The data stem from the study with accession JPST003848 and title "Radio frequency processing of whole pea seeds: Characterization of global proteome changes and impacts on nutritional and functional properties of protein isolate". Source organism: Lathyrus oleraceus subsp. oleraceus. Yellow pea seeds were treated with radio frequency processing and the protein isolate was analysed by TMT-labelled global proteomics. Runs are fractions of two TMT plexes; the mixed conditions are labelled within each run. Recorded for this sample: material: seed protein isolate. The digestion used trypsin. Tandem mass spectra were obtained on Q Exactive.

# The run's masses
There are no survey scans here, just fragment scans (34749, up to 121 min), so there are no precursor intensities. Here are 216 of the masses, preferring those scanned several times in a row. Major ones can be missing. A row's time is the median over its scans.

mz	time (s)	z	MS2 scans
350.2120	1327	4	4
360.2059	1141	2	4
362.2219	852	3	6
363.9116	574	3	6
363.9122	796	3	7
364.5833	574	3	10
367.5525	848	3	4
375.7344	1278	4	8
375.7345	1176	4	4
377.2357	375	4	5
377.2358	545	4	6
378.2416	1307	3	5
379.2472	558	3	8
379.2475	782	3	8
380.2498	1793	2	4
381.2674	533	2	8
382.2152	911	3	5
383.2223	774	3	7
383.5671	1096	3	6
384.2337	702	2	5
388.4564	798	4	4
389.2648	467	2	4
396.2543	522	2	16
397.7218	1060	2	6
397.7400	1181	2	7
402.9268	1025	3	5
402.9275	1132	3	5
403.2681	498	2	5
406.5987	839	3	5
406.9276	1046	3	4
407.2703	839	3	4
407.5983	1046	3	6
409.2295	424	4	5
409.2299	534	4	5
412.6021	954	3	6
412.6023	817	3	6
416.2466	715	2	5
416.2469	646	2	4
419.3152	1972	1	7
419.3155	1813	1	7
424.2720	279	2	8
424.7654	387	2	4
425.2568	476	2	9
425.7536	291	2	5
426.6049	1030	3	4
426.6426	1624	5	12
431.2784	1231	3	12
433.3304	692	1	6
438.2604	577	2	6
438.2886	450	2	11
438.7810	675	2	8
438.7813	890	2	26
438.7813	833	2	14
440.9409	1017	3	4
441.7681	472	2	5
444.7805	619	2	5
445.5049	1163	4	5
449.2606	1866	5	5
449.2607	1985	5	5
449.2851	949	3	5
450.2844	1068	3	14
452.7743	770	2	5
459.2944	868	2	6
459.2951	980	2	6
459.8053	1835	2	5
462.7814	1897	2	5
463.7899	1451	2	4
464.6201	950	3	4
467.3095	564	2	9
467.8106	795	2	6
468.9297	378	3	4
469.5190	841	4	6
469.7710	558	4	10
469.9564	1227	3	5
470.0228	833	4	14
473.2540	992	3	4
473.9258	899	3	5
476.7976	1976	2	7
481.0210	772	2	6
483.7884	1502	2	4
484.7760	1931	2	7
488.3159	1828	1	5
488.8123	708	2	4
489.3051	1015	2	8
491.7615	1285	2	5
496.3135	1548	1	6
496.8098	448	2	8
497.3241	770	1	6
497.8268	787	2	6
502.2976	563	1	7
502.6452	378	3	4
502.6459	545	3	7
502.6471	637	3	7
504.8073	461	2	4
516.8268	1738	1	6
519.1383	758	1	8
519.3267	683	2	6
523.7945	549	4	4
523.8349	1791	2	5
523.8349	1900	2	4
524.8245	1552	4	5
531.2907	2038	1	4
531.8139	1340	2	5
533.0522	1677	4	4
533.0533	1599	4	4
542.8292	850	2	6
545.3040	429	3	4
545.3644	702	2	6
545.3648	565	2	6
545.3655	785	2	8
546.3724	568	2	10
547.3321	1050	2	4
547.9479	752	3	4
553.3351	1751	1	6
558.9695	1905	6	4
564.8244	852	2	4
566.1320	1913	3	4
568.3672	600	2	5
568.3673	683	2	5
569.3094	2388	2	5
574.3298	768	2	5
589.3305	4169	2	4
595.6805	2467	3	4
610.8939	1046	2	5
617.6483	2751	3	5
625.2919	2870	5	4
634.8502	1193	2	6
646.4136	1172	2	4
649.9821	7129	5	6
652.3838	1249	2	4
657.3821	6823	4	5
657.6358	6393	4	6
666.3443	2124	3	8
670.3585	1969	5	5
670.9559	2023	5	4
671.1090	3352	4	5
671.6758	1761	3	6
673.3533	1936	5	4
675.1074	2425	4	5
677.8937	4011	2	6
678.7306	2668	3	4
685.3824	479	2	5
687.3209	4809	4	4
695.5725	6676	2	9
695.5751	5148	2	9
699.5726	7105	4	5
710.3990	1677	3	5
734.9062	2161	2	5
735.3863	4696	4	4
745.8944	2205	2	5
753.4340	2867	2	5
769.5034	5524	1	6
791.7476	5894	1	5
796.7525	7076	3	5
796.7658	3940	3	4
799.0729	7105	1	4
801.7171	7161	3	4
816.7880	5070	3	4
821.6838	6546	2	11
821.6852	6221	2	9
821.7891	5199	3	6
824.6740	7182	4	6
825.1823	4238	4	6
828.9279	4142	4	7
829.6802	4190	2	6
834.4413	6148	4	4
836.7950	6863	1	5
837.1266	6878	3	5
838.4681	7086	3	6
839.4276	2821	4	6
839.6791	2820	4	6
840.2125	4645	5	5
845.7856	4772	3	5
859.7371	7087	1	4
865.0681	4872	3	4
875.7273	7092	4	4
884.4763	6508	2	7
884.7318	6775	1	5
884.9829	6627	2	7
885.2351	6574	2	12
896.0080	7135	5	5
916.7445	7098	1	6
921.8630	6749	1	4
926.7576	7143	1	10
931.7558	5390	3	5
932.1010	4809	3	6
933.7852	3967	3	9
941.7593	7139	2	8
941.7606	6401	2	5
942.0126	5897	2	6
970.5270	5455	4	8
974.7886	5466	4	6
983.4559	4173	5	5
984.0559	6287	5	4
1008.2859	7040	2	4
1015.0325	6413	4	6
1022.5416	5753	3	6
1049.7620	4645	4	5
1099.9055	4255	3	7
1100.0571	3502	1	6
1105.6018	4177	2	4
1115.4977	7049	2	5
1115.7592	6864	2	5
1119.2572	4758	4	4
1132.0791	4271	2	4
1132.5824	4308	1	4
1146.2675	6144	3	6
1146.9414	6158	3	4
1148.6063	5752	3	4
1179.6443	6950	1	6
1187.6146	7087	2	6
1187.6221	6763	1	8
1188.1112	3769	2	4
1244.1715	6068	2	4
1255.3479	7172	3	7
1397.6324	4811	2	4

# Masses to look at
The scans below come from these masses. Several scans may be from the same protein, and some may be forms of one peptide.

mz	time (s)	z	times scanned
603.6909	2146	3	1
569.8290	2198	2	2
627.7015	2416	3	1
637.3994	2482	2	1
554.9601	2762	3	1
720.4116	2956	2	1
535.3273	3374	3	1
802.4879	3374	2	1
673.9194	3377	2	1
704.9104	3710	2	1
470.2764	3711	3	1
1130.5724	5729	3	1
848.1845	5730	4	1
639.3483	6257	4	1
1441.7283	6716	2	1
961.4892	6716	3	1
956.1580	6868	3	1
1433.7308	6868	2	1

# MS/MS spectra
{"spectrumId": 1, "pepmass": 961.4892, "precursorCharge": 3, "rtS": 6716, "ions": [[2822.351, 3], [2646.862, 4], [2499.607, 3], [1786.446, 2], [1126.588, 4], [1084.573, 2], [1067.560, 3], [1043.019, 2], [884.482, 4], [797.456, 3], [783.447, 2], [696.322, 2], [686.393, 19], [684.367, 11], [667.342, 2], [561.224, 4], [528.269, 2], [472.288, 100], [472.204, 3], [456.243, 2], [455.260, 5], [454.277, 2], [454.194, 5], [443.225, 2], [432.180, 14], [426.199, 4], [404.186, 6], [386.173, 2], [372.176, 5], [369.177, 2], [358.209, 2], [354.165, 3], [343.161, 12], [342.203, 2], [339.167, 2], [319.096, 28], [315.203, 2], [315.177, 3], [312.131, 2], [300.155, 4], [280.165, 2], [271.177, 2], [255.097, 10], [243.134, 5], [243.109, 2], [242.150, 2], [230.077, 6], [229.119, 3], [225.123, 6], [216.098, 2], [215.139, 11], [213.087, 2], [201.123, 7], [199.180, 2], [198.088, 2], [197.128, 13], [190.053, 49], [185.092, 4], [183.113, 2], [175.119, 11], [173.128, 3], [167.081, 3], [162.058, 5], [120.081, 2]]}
Possible sequences: {"[Acetyl]-M[Oxidation]EIELNDLIADLQSLNQSLPDPSLR": 0.90}
Protein: Ubiquitin-like modifier-activating enzyme 5 (KIW84_051696, A0A9D5ADZ1)
Fragment matches: {"a1": 162.058, "int. PS-H2O": 167.081, "int. SL-CO": 173.128, "y1": 175.119, "int. SL-H2O": 183.113, "int. PS": 185.092, "b1": 190.053, "int. QS-H2O": 198.088, "int. SL": 201.123, "int. PD": 213.087, "int. EI-CO": 215.139, "int. QS": 216.098, "int. EI-H2O": 225.123, "int. DL": 229.119, "int. ND": 230.077, "int. LQ": 242.150, "int. NQ": 243.109, "int. EI": 243.134, "b2-CH4SO": 255.097, "y2-NH3": 271.177, "int. IAD": 300.155, "b2": 319.096, "int. DLI": 342.203, "int. LND": 343.161, "int. EIE-H2O": 354.165, "y3-NH3": 358.209, "int. EIE": 372.176, "a3": 404.186, "b3": 432.180, "int. QSLN": 443.225, "y4-H2O": 454.277, "y4-NH3": 455.260, "int. LNDL": 456.243, "int. ELND": 472.204, "y4": 472.288, "b4": 561.224, "y6-NH3": 667.342, "y6": 684.367, "y7": 797.456, "y8": 884.482, "y10": 1126.588}

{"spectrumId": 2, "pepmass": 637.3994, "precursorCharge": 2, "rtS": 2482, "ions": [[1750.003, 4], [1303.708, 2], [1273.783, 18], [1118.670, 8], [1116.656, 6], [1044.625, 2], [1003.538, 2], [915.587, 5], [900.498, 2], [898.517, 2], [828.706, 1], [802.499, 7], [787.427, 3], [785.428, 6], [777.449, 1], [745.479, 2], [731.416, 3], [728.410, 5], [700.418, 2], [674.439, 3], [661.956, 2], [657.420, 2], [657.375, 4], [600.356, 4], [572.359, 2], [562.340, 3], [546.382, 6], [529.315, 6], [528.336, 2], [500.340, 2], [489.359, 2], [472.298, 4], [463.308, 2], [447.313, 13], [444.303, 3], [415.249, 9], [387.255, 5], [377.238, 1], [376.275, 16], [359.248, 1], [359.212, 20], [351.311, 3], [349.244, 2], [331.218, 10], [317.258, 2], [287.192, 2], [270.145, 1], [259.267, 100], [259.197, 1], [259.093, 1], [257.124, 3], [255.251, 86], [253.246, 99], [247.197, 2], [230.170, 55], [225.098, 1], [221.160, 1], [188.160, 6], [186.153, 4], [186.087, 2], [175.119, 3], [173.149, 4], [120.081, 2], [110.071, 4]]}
Possible sequences: {"[TMT6plex]-EIGAQGLK[TMT6plex]": 0.99}
Protein: peptidylprolyl isomerase (KIW84_046116, A0A9D4XQM5)
Fragment matches: {"intact tag": 230.170, "a1": 331.218, "b1": 359.212, "y1-NH3": 359.248, "y1": 376.275, "a2": 444.303, "b2": 472.298, "y2": 489.359, "b3": 529.315, "y3": 546.382, "a4": 572.359, "b4": 600.356, "y4-NH3": 657.420, "y4": 674.439, "a5": 700.418, "b5": 728.410, "y5": 745.479, "b6": 785.428, "y6": 802.499, "b7": 898.517, "y7": 915.587, "parent": 1273.783}

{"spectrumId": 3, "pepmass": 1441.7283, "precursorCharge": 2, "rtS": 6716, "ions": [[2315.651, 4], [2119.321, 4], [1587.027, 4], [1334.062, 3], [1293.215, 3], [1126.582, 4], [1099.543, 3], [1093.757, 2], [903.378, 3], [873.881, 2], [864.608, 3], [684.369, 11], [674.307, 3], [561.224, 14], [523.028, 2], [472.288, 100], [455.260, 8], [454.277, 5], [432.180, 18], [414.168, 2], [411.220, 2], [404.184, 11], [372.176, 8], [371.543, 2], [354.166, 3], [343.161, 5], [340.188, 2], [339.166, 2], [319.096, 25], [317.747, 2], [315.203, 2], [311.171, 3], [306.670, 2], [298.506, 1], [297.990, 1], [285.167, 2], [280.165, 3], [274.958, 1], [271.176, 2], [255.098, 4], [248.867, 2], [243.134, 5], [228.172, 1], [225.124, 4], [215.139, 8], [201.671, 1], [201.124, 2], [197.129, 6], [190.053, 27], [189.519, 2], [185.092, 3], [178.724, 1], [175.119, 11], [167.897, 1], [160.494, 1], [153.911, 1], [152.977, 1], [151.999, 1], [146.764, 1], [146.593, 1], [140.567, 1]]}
The same neutral mass as scan 1, in a different charge state and at about the same time. Recurring here: scan 1's b1, b2, b3, b4, y1, y4, y6 and y10.
Possible sequences: {"[Acetyl]-M[Oxidation]EIELNDLIADLQSLNQSLPDPSLR": 0.90}
Protein: Ubiquitin-like modifier-activating enzyme 5 (KIW84_051696, A0A9D5ADZ1)
Fragment matches: {"y1": 175.119, "int. PS": 185.092, "b1": 190.053, "int. SL": 201.124, "int. EI-CO": 215.139, "int. EI-H2O": 225.124, "int. EI": 243.134, "b2-CH4SO": 255.098, "y2-NH3": 271.176, "b2": 319.096, "int. LND": 343.161, "int. EIE-H2O": 354.166, "int. EIE": 372.176, "a3": 404.184, "b3-H2O": 414.168, "b3": 432.180, "y4-H2O": 454.277, "y4-NH3": 455.260, "y4": 472.288, "b4": 561.224, "b5": 674.307, "y6": 684.369, "b7": 903.378, "y10": 1126.582}

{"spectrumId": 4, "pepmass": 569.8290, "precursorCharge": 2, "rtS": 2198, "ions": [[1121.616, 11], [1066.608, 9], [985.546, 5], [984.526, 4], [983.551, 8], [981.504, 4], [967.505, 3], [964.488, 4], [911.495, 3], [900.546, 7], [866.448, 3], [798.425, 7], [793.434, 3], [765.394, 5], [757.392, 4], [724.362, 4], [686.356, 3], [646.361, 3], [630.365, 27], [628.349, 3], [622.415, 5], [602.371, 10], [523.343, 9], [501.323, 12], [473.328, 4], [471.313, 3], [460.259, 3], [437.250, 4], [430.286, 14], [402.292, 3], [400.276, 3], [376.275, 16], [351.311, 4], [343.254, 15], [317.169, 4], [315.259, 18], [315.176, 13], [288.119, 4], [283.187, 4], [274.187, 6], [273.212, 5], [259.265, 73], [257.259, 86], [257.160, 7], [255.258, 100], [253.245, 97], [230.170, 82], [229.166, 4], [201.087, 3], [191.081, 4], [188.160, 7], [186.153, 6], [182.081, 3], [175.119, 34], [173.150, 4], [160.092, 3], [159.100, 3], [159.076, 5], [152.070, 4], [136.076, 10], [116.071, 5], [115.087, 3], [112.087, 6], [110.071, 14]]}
Possible sequences: no peptide assigned

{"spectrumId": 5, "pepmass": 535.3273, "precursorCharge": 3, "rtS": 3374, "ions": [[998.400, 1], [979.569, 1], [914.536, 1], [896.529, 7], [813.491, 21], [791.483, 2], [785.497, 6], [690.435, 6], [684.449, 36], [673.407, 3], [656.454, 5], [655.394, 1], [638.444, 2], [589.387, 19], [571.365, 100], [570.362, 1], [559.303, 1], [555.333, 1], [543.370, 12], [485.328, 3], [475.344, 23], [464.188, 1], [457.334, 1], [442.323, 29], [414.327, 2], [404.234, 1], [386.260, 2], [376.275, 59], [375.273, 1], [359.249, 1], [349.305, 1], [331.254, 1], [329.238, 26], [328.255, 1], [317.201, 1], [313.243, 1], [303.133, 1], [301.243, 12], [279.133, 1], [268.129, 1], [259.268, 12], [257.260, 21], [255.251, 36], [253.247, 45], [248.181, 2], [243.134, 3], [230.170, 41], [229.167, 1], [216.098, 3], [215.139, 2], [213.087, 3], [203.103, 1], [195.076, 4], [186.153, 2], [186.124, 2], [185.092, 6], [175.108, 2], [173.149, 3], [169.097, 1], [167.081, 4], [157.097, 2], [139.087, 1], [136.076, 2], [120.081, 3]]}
Possible sequences: {"[TMT6plex]-VLELETTNVK[TMT6plex]": 0.99}
Protein: peptidylprolyl isomerase (KIW84_046116, A0A9D4XQM5)
Fragment matches: {"int. TT-CO": 175.108, "int. TT-H2O": 185.092, "int. TT": 203.103, "int. LE-CO": 215.139, "int. TN": 216.098, "intact tag": 230.170, "int. LE": 243.134, "a1": 301.243, "b1": 329.238, "y1-NH3": 359.249, "y1": 376.275, "a2": 414.327, "b2": 442.323, "y2-H2O": 457.334, "y2": 475.344, "a3": 543.370, "b3": 571.365, "y3": 589.387, "a4": 656.454, "y4-NH3": 673.407, "b4": 684.449, "y4": 690.435, "a5": 785.497, "y5": 791.483, "b5": 813.491, "b6-H2O": 896.529, "b6": 914.536}

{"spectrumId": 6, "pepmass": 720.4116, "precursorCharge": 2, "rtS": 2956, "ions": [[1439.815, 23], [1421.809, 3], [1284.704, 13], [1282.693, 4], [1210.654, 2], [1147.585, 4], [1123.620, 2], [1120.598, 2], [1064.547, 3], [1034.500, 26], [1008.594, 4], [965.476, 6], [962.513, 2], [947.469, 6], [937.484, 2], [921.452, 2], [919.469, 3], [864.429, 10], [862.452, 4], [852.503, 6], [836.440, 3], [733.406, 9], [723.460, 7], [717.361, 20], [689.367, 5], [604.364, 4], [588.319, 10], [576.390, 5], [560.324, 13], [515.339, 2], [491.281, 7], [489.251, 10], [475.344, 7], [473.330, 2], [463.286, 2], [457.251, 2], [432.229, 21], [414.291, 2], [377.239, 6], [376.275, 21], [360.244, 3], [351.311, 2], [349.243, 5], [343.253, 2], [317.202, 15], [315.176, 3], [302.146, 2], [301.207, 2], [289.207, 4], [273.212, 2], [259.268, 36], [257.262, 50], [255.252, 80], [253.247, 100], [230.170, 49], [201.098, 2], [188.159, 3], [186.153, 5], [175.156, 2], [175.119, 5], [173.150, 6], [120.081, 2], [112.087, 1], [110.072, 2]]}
Possible sequences: {"[TMT6plex]-SDGVEFTVK[TMT6plex]": 0.99}
Protein: peptidylprolyl isomerase (KIW84_046116, A0A9D4XQM5)
Fragment matches: {"imm. F": 120.081, "intact tag": 230.170, "a1": 289.207, "b1": 317.202, "y1": 376.275, "b2": 432.229, "y2": 475.344, "b3": 489.251, "a4": 560.324, "y3": 576.390, "b4": 588.319, "a5": 689.367, "b5": 717.361, "y4": 723.460, "a6": 836.440, "y5": 852.503, "b6": 864.429, "a7": 937.484, "b7-H2O": 947.469, "b7": 965.476, "y7": 1008.594, "b8": 1064.547, "y8": 1123.620, "parent": 1439.815}

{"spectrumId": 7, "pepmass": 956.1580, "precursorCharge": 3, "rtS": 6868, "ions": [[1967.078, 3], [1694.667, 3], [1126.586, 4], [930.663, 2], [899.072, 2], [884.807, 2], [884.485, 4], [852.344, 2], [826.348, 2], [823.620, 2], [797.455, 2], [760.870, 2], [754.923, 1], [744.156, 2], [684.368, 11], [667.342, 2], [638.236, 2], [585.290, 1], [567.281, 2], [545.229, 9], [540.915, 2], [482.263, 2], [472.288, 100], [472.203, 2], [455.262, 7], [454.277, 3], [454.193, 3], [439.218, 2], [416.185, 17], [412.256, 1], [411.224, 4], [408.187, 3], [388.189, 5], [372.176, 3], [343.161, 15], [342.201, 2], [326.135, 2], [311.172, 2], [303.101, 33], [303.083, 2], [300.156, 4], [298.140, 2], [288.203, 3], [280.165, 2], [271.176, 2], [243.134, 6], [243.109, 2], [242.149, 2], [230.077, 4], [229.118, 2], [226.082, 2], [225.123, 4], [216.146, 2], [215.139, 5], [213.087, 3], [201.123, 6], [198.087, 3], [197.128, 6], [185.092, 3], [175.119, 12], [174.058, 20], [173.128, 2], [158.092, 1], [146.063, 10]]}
Compared with scan 3, this peptide measures about 15.99 Da lighter. The peaks in common include scan 3's y1, y4, y6 and y10. Moved by the same mass: that scan's b1 to 174.058, b2 to 303.101, b3 to 416.185, b4 to 545.229.
Possible sequences: {"[Acetyl]-MEIELNDLIADLQSLNQSLPDPSLR": 0.90}
Protein: Ubiquitin-like modifier-activating enzyme 5 (KIW84_051696, A0A9D5ADZ1)
Fragment matches: {"a1": 146.063, "y1-NH3": 158.092, "int. SL-CO": 173.128, "b1": 174.058, "y1": 175.119, "int. PS": 185.092, "int. SL": 201.123, "int. PD": 213.087, "int. EI-CO": 215.139, "int. EI-H2O": 225.123, "int. DL": 229.118, "int. ND": 230.077, "int. LQ": 242.149, "int. NQ": 243.109, "int. EI": 243.134, "y2-NH3": 271.176, "y2": 288.203, "int. IAD": 300.156, "b2": 303.101, "int. DLI": 342.201, "int. LND": 343.161, "int. EIE": 372.176, "a3": 388.189, "b3": 416.185, "y4-H2O": 454.277, "y4-NH3": 455.262, "int. ELND": 472.203, "y4": 472.288, "b4": 545.229, "y6-NH3": 667.342, "y6": 684.368, "y7": 797.455, "y8": 884.485, "y10": 1126.586}

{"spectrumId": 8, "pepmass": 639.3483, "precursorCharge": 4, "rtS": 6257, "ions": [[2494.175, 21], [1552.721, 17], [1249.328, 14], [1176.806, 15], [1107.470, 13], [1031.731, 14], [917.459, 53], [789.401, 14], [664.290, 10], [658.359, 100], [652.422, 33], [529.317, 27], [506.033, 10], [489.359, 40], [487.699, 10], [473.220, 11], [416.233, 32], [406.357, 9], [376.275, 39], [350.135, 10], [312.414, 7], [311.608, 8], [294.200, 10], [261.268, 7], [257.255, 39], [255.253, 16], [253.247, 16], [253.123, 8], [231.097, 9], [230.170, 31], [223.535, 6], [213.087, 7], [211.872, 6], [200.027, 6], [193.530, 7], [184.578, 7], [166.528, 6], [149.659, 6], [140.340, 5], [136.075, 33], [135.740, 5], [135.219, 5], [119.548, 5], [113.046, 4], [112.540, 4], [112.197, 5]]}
Possible sequences: {"[TMT6plex]-ADLEMQIESLTEELAYLK[TMT6plex]": 0.90}
Protein: Keratin, type I cytoskeletal 10 (KRT10, P13645, Homo sapiens) (or a close relative), a common contaminant
Fragment matches: {"imm. Y": 136.075, "int. TE-H2O": 213.087, "intact tag": 230.170, "int. TE": 231.097, "y1": 376.275, "b2": 416.233, "int. LTEE": 473.220, "y2": 489.359, "b3": 529.317, "y3": 652.422, "b4": 658.359, "b5": 789.401, "b6": 917.459}

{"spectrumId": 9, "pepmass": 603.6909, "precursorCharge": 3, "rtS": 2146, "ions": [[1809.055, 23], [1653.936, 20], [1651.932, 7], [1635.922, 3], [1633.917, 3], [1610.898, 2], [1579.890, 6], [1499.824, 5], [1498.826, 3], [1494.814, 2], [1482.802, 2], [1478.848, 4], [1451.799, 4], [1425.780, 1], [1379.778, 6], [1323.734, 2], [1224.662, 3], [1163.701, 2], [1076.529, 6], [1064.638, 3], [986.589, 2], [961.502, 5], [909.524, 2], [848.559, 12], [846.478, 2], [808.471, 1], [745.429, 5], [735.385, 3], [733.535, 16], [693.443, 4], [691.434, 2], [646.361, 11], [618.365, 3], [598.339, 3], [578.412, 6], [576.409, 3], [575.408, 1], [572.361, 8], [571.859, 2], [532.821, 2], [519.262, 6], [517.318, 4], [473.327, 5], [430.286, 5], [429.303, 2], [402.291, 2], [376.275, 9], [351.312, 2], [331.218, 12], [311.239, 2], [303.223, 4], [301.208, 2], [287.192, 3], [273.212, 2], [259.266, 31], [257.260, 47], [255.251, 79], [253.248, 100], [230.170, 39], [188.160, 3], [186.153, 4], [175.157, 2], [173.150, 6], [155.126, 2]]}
Possible sequences: {"[TMT6plex]-TVSEVTDDK[TMT6plex]K[TMT6plex]": 0.99}
Protein: peptidylprolyl isomerase (KIW84_046116, A0A9D4XQM5)
Fragment matches: {"intact tag": 230.170, "a1": 303.223, "b1": 331.218, "y1": 376.275, "a2": 402.291, "b2": 430.286, "b3": 517.318, "y5++": 532.821, "a4": 618.365, "b4": 646.361, "y2": 733.535, "b5": 745.429, "b6": 846.478, "y3": 848.559, "b7": 961.502, "y5": 1064.638, "b8": 1076.529, "y6": 1163.701, "y8": 1379.778, "y9": 1478.848, "parent": 1809.055}

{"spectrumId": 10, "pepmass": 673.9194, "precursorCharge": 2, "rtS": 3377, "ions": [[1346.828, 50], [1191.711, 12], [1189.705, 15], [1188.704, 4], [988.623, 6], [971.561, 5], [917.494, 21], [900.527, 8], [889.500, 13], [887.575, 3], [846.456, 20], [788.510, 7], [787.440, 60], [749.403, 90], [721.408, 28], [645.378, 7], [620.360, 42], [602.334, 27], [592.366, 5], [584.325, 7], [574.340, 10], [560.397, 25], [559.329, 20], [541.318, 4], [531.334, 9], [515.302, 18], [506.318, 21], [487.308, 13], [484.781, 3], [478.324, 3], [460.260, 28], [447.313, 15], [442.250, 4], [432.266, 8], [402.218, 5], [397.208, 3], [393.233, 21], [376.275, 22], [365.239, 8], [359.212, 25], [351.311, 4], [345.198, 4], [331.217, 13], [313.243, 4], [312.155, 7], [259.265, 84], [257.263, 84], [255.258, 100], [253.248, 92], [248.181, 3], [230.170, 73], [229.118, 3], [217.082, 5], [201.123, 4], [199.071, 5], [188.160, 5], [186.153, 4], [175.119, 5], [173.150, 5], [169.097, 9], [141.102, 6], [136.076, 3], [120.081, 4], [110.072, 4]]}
Possible sequences: {"[TMT6plex]-ETVLDLAK[TMT6plex]": 0.99}
Protein: Sm-like protein lsm7 (KIW84_044960, A0A9D5AR30)
Fragment matches: {"intact tag": 230.170, "a1": 331.217, "b1": 359.212, "y1": 376.275, "a2": 432.266, "b2-H2O": 442.250, "y2": 447.313, "b2": 460.260, "a3": 531.334, "b3-H2O": 541.318, "b3": 559.329, "y3": 560.397, "b5": 787.440, "y5": 788.510, "y6": 887.575, "b6": 900.527, "b7": 971.561, "y7": 988.623, "parent": 1346.828}

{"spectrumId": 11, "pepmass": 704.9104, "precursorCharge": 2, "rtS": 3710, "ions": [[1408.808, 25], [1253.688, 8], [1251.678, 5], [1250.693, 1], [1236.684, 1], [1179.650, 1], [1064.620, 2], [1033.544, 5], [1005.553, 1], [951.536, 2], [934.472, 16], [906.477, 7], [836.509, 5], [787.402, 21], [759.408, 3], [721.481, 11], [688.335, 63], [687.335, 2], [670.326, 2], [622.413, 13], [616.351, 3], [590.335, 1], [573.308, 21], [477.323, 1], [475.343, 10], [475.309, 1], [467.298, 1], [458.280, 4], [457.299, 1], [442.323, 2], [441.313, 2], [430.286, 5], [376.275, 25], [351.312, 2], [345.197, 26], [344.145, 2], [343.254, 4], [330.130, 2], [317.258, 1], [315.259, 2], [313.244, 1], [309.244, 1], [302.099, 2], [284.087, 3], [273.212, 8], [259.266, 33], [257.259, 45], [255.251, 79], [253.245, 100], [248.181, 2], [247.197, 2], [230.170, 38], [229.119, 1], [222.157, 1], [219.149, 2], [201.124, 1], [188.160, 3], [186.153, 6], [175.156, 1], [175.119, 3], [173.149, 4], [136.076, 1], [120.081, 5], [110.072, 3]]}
Possible sequences: {"[TMT6plex]-DLDDVFVK[TMT6plex]": 0.99}
Protein: peptidylprolyl isomerase (KIW84_046116, A0A9D4XQM5)
Fragment matches: {"imm. F": 120.081, "intact tag": 230.170, "int. DDV": 330.130, "int. LDD": 344.145, "b1": 345.197, "y1": 376.275, "a2": 430.286, "b2": 458.280, "y2": 475.343, "b3": 573.308, "y3": 622.413, "b4-H2O": 670.326, "b4": 688.335, "y4": 721.481, "a5": 759.408, "b5": 787.402, "y5": 836.509, "a6": 906.477, "b6": 934.472, "y6": 951.536, "b7": 1033.544, "y7": 1064.620, "parent": 1408.808}

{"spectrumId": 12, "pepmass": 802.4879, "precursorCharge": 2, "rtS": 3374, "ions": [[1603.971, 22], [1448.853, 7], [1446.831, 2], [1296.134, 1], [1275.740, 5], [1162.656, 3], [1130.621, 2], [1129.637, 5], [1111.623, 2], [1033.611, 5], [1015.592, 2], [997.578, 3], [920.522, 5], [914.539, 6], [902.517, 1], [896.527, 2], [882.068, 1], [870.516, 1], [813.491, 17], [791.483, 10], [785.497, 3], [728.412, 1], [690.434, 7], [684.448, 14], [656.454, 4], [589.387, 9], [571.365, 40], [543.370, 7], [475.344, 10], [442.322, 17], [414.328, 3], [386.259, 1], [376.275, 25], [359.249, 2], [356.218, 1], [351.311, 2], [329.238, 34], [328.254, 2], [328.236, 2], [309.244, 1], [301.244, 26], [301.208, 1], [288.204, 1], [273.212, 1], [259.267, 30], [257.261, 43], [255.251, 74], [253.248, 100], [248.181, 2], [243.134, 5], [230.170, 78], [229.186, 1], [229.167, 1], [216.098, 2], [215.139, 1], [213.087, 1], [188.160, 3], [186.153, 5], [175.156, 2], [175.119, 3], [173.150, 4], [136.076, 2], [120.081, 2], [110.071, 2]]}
The same neutral mass as scan 5, at another charge and at about the same time. The peaks in common include that scan's b4, b5, b6, y1, y2, y3, y4 and y5.
Possible sequences: {"[TMT6plex]-VLELETTNVK[TMT6plex]": 0.99}
Protein: peptidylprolyl isomerase (KIW84_046116, A0A9D4XQM5)
Fragment matches: {"intact tag": 230.170, "a1": 301.244, "b1": 329.238, "int. LEL": 356.218, "y1-NH3": 359.249, "y1": 376.275, "a2": 414.328, "b2": 442.322, "y2": 475.344, "a3": 543.370, "b3": 571.365, "y3": 589.387, "a4": 656.454, "b4": 684.448, "y4": 690.434, "a5": 785.497, "y5": 791.483, "b5": 813.491, "b6-H2O": 896.527, "y6-H2O": 902.517, "b6": 914.539, "y6": 920.522, "b7-H2O": 997.578, "b7": 1015.592, "y7": 1033.611, "b8-H2O": 1111.623, "b8": 1129.637, "y8": 1162.656, "y9": 1275.740, "parent": 1603.971}

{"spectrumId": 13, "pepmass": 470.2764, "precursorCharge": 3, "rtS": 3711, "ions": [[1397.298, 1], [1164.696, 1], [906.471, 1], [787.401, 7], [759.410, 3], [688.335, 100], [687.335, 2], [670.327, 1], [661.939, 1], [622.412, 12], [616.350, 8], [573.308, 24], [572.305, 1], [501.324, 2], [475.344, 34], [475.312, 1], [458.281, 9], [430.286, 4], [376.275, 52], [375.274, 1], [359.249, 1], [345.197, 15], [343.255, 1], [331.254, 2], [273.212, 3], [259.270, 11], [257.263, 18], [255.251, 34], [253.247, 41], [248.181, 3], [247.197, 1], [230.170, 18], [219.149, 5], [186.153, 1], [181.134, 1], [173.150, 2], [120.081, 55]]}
The same neutral mass as scan 11, in a different charge state and at about the same time. Shared peaks include scan 11's b1, b2, b3, b4, b5, y1, y2 and y3.
Possible sequences: {"[TMT6plex]-DLDDVFVK[TMT6plex]": 0.99}
Protein: peptidylprolyl isomerase (KIW84_046116, A0A9D4XQM5)
Fragment matches: {"imm. F": 120.081, "intact tag": 230.170, "b1": 345.197, "y1-NH3": 359.249, "y1": 376.275, "a2": 430.286, "b2": 458.281, "y2": 475.344, "b3": 573.308, "y3": 622.412, "b4-H2O": 670.327, "b4": 688.335, "a5": 759.410, "b5": 787.401}

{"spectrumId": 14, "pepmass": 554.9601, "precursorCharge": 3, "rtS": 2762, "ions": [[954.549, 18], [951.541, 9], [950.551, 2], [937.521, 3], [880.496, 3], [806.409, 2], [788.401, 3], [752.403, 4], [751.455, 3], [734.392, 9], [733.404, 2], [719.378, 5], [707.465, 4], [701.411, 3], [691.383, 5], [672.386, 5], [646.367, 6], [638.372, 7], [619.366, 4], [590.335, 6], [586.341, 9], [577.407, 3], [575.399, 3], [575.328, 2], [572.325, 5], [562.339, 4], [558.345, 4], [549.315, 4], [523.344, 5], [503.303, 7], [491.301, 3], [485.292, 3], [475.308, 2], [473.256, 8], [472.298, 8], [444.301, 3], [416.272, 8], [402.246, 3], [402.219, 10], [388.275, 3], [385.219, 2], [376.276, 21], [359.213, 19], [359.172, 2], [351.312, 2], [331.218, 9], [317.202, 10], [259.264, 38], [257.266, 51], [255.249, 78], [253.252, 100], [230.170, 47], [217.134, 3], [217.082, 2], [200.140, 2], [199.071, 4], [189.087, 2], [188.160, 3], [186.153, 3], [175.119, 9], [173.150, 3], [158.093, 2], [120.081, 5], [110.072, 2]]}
Possible sequences: {"[TMT6plex]-SVSTSHTTISGGGSR": 0.85, "something else": 0.15}
Protein: Keratin, type II cytoskeletal 1 (KRT1, P04264, Homo sapiens) (or a close relative), a common contaminant
Fragment matches: {"imm. H": 110.072, "y1-NH3": 158.093, "y1": 175.119, "intact tag": 230.170, "b1": 317.202, "a2": 388.275, "b2": 416.272, "a3": 475.308, "b3-H2O": 485.292, "b3": 503.303, "b4-H2O": 586.341, "b5": 691.383}

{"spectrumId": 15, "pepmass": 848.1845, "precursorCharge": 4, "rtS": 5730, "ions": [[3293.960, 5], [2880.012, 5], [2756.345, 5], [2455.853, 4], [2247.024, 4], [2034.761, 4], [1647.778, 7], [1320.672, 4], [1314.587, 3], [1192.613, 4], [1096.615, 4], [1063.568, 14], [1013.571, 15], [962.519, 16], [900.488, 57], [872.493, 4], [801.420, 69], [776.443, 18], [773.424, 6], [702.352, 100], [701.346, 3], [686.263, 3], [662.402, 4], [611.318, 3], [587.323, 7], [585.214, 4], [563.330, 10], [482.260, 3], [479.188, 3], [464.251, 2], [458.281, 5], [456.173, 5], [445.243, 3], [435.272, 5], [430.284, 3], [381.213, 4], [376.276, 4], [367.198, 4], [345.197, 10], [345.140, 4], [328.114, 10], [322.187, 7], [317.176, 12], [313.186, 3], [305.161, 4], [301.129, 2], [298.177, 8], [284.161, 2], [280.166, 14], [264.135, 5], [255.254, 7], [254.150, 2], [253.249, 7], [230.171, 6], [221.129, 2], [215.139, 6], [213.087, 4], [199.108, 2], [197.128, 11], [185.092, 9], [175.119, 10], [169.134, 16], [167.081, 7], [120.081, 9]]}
Possible sequences: {"[TMT6plex]-DLEDVVITPSPVTFPDDQETWNVQLFR": 0.99}
Protein: Phospholipase D (KIW84_058313, A0A9D4X3I6)
Fragment matches: {"imm. F": 120.081, "int. PS-H2O": 167.081, "int. PV-CO": 169.134, "y1": 175.119, "int. PS": 185.092, "int. PV": 197.128, "int. TP": 199.108, "int. PD": 213.087, "int. IT": 215.139, "intact tag": 230.171, "int. PVT-H2O": 280.166, "int. SPV": 284.161, "int. PVT": 298.177, "int. WN": 301.129, "y2-NH3": 305.161, "y2": 322.187, "int. PDD": 328.114, "b1": 345.197, "int. PSPV": 381.213, "a2": 430.284, "y3": 435.272, "int. PVTF": 445.243, "int. PDDQ": 456.173, "b2": 458.281, "int. PSPVT": 482.260, "y4": 563.330, "int. PDDQE": 585.214, "b3": 587.323, "y5": 662.402, "int. PDDQET": 686.263, "b4": 702.352, "a5": 773.424, "y6": 776.443, "b5": 801.420, "a6": 872.493, "b6": 900.488, "y7": 962.519, "b7": 1013.571, "y8": 1063.568, "b8-H2O": 1096.615, "y9": 1192.613, "y10": 1320.672, "y13": 1647.778}

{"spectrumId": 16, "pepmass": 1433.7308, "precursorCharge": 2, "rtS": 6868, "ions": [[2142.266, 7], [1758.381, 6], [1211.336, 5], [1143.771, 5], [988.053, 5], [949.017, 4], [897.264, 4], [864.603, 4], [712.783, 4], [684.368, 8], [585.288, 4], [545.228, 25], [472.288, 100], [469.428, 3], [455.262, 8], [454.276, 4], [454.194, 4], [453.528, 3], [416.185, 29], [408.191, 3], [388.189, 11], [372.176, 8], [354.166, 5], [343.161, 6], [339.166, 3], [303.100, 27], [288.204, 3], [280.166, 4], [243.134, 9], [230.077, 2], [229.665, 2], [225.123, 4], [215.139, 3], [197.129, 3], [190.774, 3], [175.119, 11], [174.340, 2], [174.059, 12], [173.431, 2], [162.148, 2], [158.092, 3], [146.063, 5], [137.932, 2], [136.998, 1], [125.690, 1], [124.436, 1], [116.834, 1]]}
The same neutral mass as scan 7, in a different charge state and at about the same time. The peaks in common include that scan's b1, b2, b3, b4, y1, y2, y4 and y6.
Possible sequences: {"[Acetyl]-MEIELNDLIADLQSLNQSLPDPSLR": 0.90}
Protein: Ubiquitin-like modifier-activating enzyme 5 (KIW84_051696, A0A9D5ADZ1)
Fragment matches: {"a1": 146.063, "y1-NH3": 158.092, "b1": 174.059, "y1": 175.119, "int. EI-CO": 215.139, "int. EI-H2O": 225.123, "int. ND": 230.077, "int. EI": 243.134, "y2": 288.204, "b2": 303.100, "int. LND": 343.161, "int. EIE-H2O": 354.166, "int. EIE": 372.176, "a3": 388.189, "b3": 416.185, "y4-H2O": 454.276, "y4-NH3": 455.262, "y4": 472.288, "b4": 545.228, "y6": 684.368}

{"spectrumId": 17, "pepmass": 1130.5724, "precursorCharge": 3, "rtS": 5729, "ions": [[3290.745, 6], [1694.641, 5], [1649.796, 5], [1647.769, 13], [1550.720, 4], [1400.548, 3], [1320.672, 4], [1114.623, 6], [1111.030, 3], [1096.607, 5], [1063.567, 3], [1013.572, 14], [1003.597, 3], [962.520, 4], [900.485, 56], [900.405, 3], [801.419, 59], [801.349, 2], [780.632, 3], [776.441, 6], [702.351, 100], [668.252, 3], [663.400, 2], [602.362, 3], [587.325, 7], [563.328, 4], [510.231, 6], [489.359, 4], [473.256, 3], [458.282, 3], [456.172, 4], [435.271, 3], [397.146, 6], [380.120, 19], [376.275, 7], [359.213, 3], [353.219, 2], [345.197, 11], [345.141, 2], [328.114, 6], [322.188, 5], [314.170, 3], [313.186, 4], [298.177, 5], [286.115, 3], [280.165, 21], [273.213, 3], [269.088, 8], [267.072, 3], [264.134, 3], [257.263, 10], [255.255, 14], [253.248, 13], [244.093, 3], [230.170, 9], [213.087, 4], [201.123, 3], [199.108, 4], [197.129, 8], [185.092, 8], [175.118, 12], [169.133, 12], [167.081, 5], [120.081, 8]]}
Same neutral mass as scan 15, in a different charge state and at about the same time. Recurring here: scan 15's y2, y3, y4, y6, y7, y8, y10 and y13.
Possible sequences: {"[TMT6plex]-DLEDVVITPSPVTFPDDQETWNVQLFR": 0.99}
Protein: Phospholipase D (KIW84_058313, A0A9D4X3I6)
Fragment matches: {"imm. F": 120.081, "int. PS-H2O": 167.081, "int. PV-CO": 169.133, "y1": 175.118, "int. PS": 185.092, "int. PV": 197.129, "int. TP": 199.108, "int. VT": 201.123, "int. PD": 213.087, "intact tag": 230.170, "int. DQ": 244.093, "int. PVT-H2O": 280.165, "int. PVT": 298.177, "int. DVV": 314.170, "y2": 322.188, "int. PDD": 328.114, "b1": 345.197, "y3": 435.271, "int. PDDQ": 456.172, "b2": 458.282, "y7-NH3++": 473.256, "y4": 563.328, "b3": 587.325, "b4": 702.351, "y6": 776.441, "b5": 801.419, "b6": 900.485, "y7": 962.520, "b7": 1013.572, "y8": 1063.567, "b8-H2O": 1096.607, "b8": 1114.623, "y10": 1320.672, "y12": 1550.720, "y13": 1647.769}

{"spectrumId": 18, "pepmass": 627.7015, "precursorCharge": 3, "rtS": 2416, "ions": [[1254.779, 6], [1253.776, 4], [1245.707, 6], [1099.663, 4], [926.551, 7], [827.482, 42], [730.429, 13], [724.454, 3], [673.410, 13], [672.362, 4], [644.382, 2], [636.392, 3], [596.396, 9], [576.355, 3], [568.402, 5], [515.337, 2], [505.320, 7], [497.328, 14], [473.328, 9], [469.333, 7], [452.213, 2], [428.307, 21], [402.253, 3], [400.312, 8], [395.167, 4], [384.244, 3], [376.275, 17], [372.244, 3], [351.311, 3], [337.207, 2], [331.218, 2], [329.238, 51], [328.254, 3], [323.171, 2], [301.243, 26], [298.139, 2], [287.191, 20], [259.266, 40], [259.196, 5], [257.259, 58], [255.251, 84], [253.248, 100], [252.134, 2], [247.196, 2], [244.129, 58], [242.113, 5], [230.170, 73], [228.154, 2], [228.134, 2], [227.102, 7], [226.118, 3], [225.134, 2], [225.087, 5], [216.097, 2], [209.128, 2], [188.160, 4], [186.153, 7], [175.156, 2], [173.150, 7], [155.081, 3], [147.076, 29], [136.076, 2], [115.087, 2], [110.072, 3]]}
Possible sequences: {"[TMT6plex]-TALEEK[TMT6plex]DYPK[TMT6plex]": 0.85, "something else": 0.15}
Protein: Glucuronokinase 1 (KIW84_011353, A0A9D5BEQ0)
Fragment matches: {"imm. Y": 136.076, "intact tag": 230.170, "b1": 331.218, "y1": 376.275, "b2-H2O": 384.244, "b2": 402.253, "y2": 473.328, "b3-H2O": 497.328, "b3": 515.337, "y3": 636.392, "b4": 644.382, "b7": 1245.707}

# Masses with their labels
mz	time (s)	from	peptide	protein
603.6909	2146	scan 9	[TMT6plex]-TVSEVTDDK[TMT6plex]K[TMT6plex]	peptidylprolyl isomerase (A0A9D4XQM5)
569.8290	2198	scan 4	unlabelled	-
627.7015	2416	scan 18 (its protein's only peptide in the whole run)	[TMT6plex]-TALEEK[TMT6plex]DYPK[TMT6plex]	Glucuronokinase 1 (A0A9D5BEQ0) (rests on one peptide)
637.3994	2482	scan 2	[TMT6plex]-EIGAQGLK[TMT6plex]	peptidylprolyl isomerase (A0A9D4XQM5)
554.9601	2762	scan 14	[TMT6plex]-SVSTSHTTISGGGSR	KRT1 of Homo sapiens (or a close relative), a contaminant
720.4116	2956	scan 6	[TMT6plex]-SDGVEFTVK[TMT6plex]	peptidylprolyl isomerase (A0A9D4XQM5)
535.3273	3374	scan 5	[TMT6plex]-VLELETTNVK[TMT6plex]	peptidylprolyl isomerase (A0A9D4XQM5)
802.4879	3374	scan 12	[TMT6plex]-VLELETTNVK[TMT6plex]	peptidylprolyl isomerase (A0A9D4XQM5)
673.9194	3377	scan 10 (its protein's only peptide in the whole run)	[TMT6plex]-ETVLDLAK[TMT6plex]	Sm-like protein lsm7 (A0A9D5AR30) (rests on one peptide)
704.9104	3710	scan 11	[TMT6plex]-DLDDVFVK[TMT6plex]	peptidylprolyl isomerase (A0A9D4XQM5)
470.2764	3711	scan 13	[TMT6plex]-DLDDVFVK[TMT6plex]	peptidylprolyl isomerase (A0A9D4XQM5)
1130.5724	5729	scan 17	[TMT6plex]-DLEDVVITPSPVTFPDDQETWNVQLFR	Phospholipase D (A0A9D4X3I6)
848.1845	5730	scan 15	[TMT6plex]-DLEDVVITPSPVTFPDDQETWNVQLFR	Phospholipase D (A0A9D4X3I6)
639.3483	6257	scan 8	[TMT6plex]-ADLEMQIESLTEELAYLK[TMT6plex]	KRT10 of Homo sapiens (or a close relative), a contaminant
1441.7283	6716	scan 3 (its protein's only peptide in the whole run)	[Acetyl]-M[Oxidation]EIELNDLIADLQSLNQSLPDPSLR	Ubiquitin-like modifier-activating enzyme 5 (A0A9D5ADZ1) (rests on one peptide)
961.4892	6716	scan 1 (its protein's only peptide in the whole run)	[Acetyl]-M[Oxidation]EIELNDLIADLQSLNQSLPDPSLR	Ubiquitin-like modifier-activating enzyme 5 (A0A9D5ADZ1) (rests on one peptide)
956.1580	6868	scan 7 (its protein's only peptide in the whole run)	[Acetyl]-MEIELNDLIADLQSLNQSLPDPSLR	Ubiquitin-like modifier-activating enzyme 5 (A0A9D5ADZ1) (rests on one peptide)
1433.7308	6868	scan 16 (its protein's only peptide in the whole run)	[Acetyl]-MEIELNDLIADLQSLNQSLPDPSLR	Ubiquitin-like modifier-activating enzyme 5 (A0A9D5ADZ1) (rests on one peptide)

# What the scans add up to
- Scans 2, 5, 6, 9, 11, 12 and 13: 5 peptides of peptidylprolyl isomerase (KIW84_046116, A0A9D4XQM5). These scans cover residues 35-42, 173-180, 194-202, 264-273 and 477-486 of its 575 residues.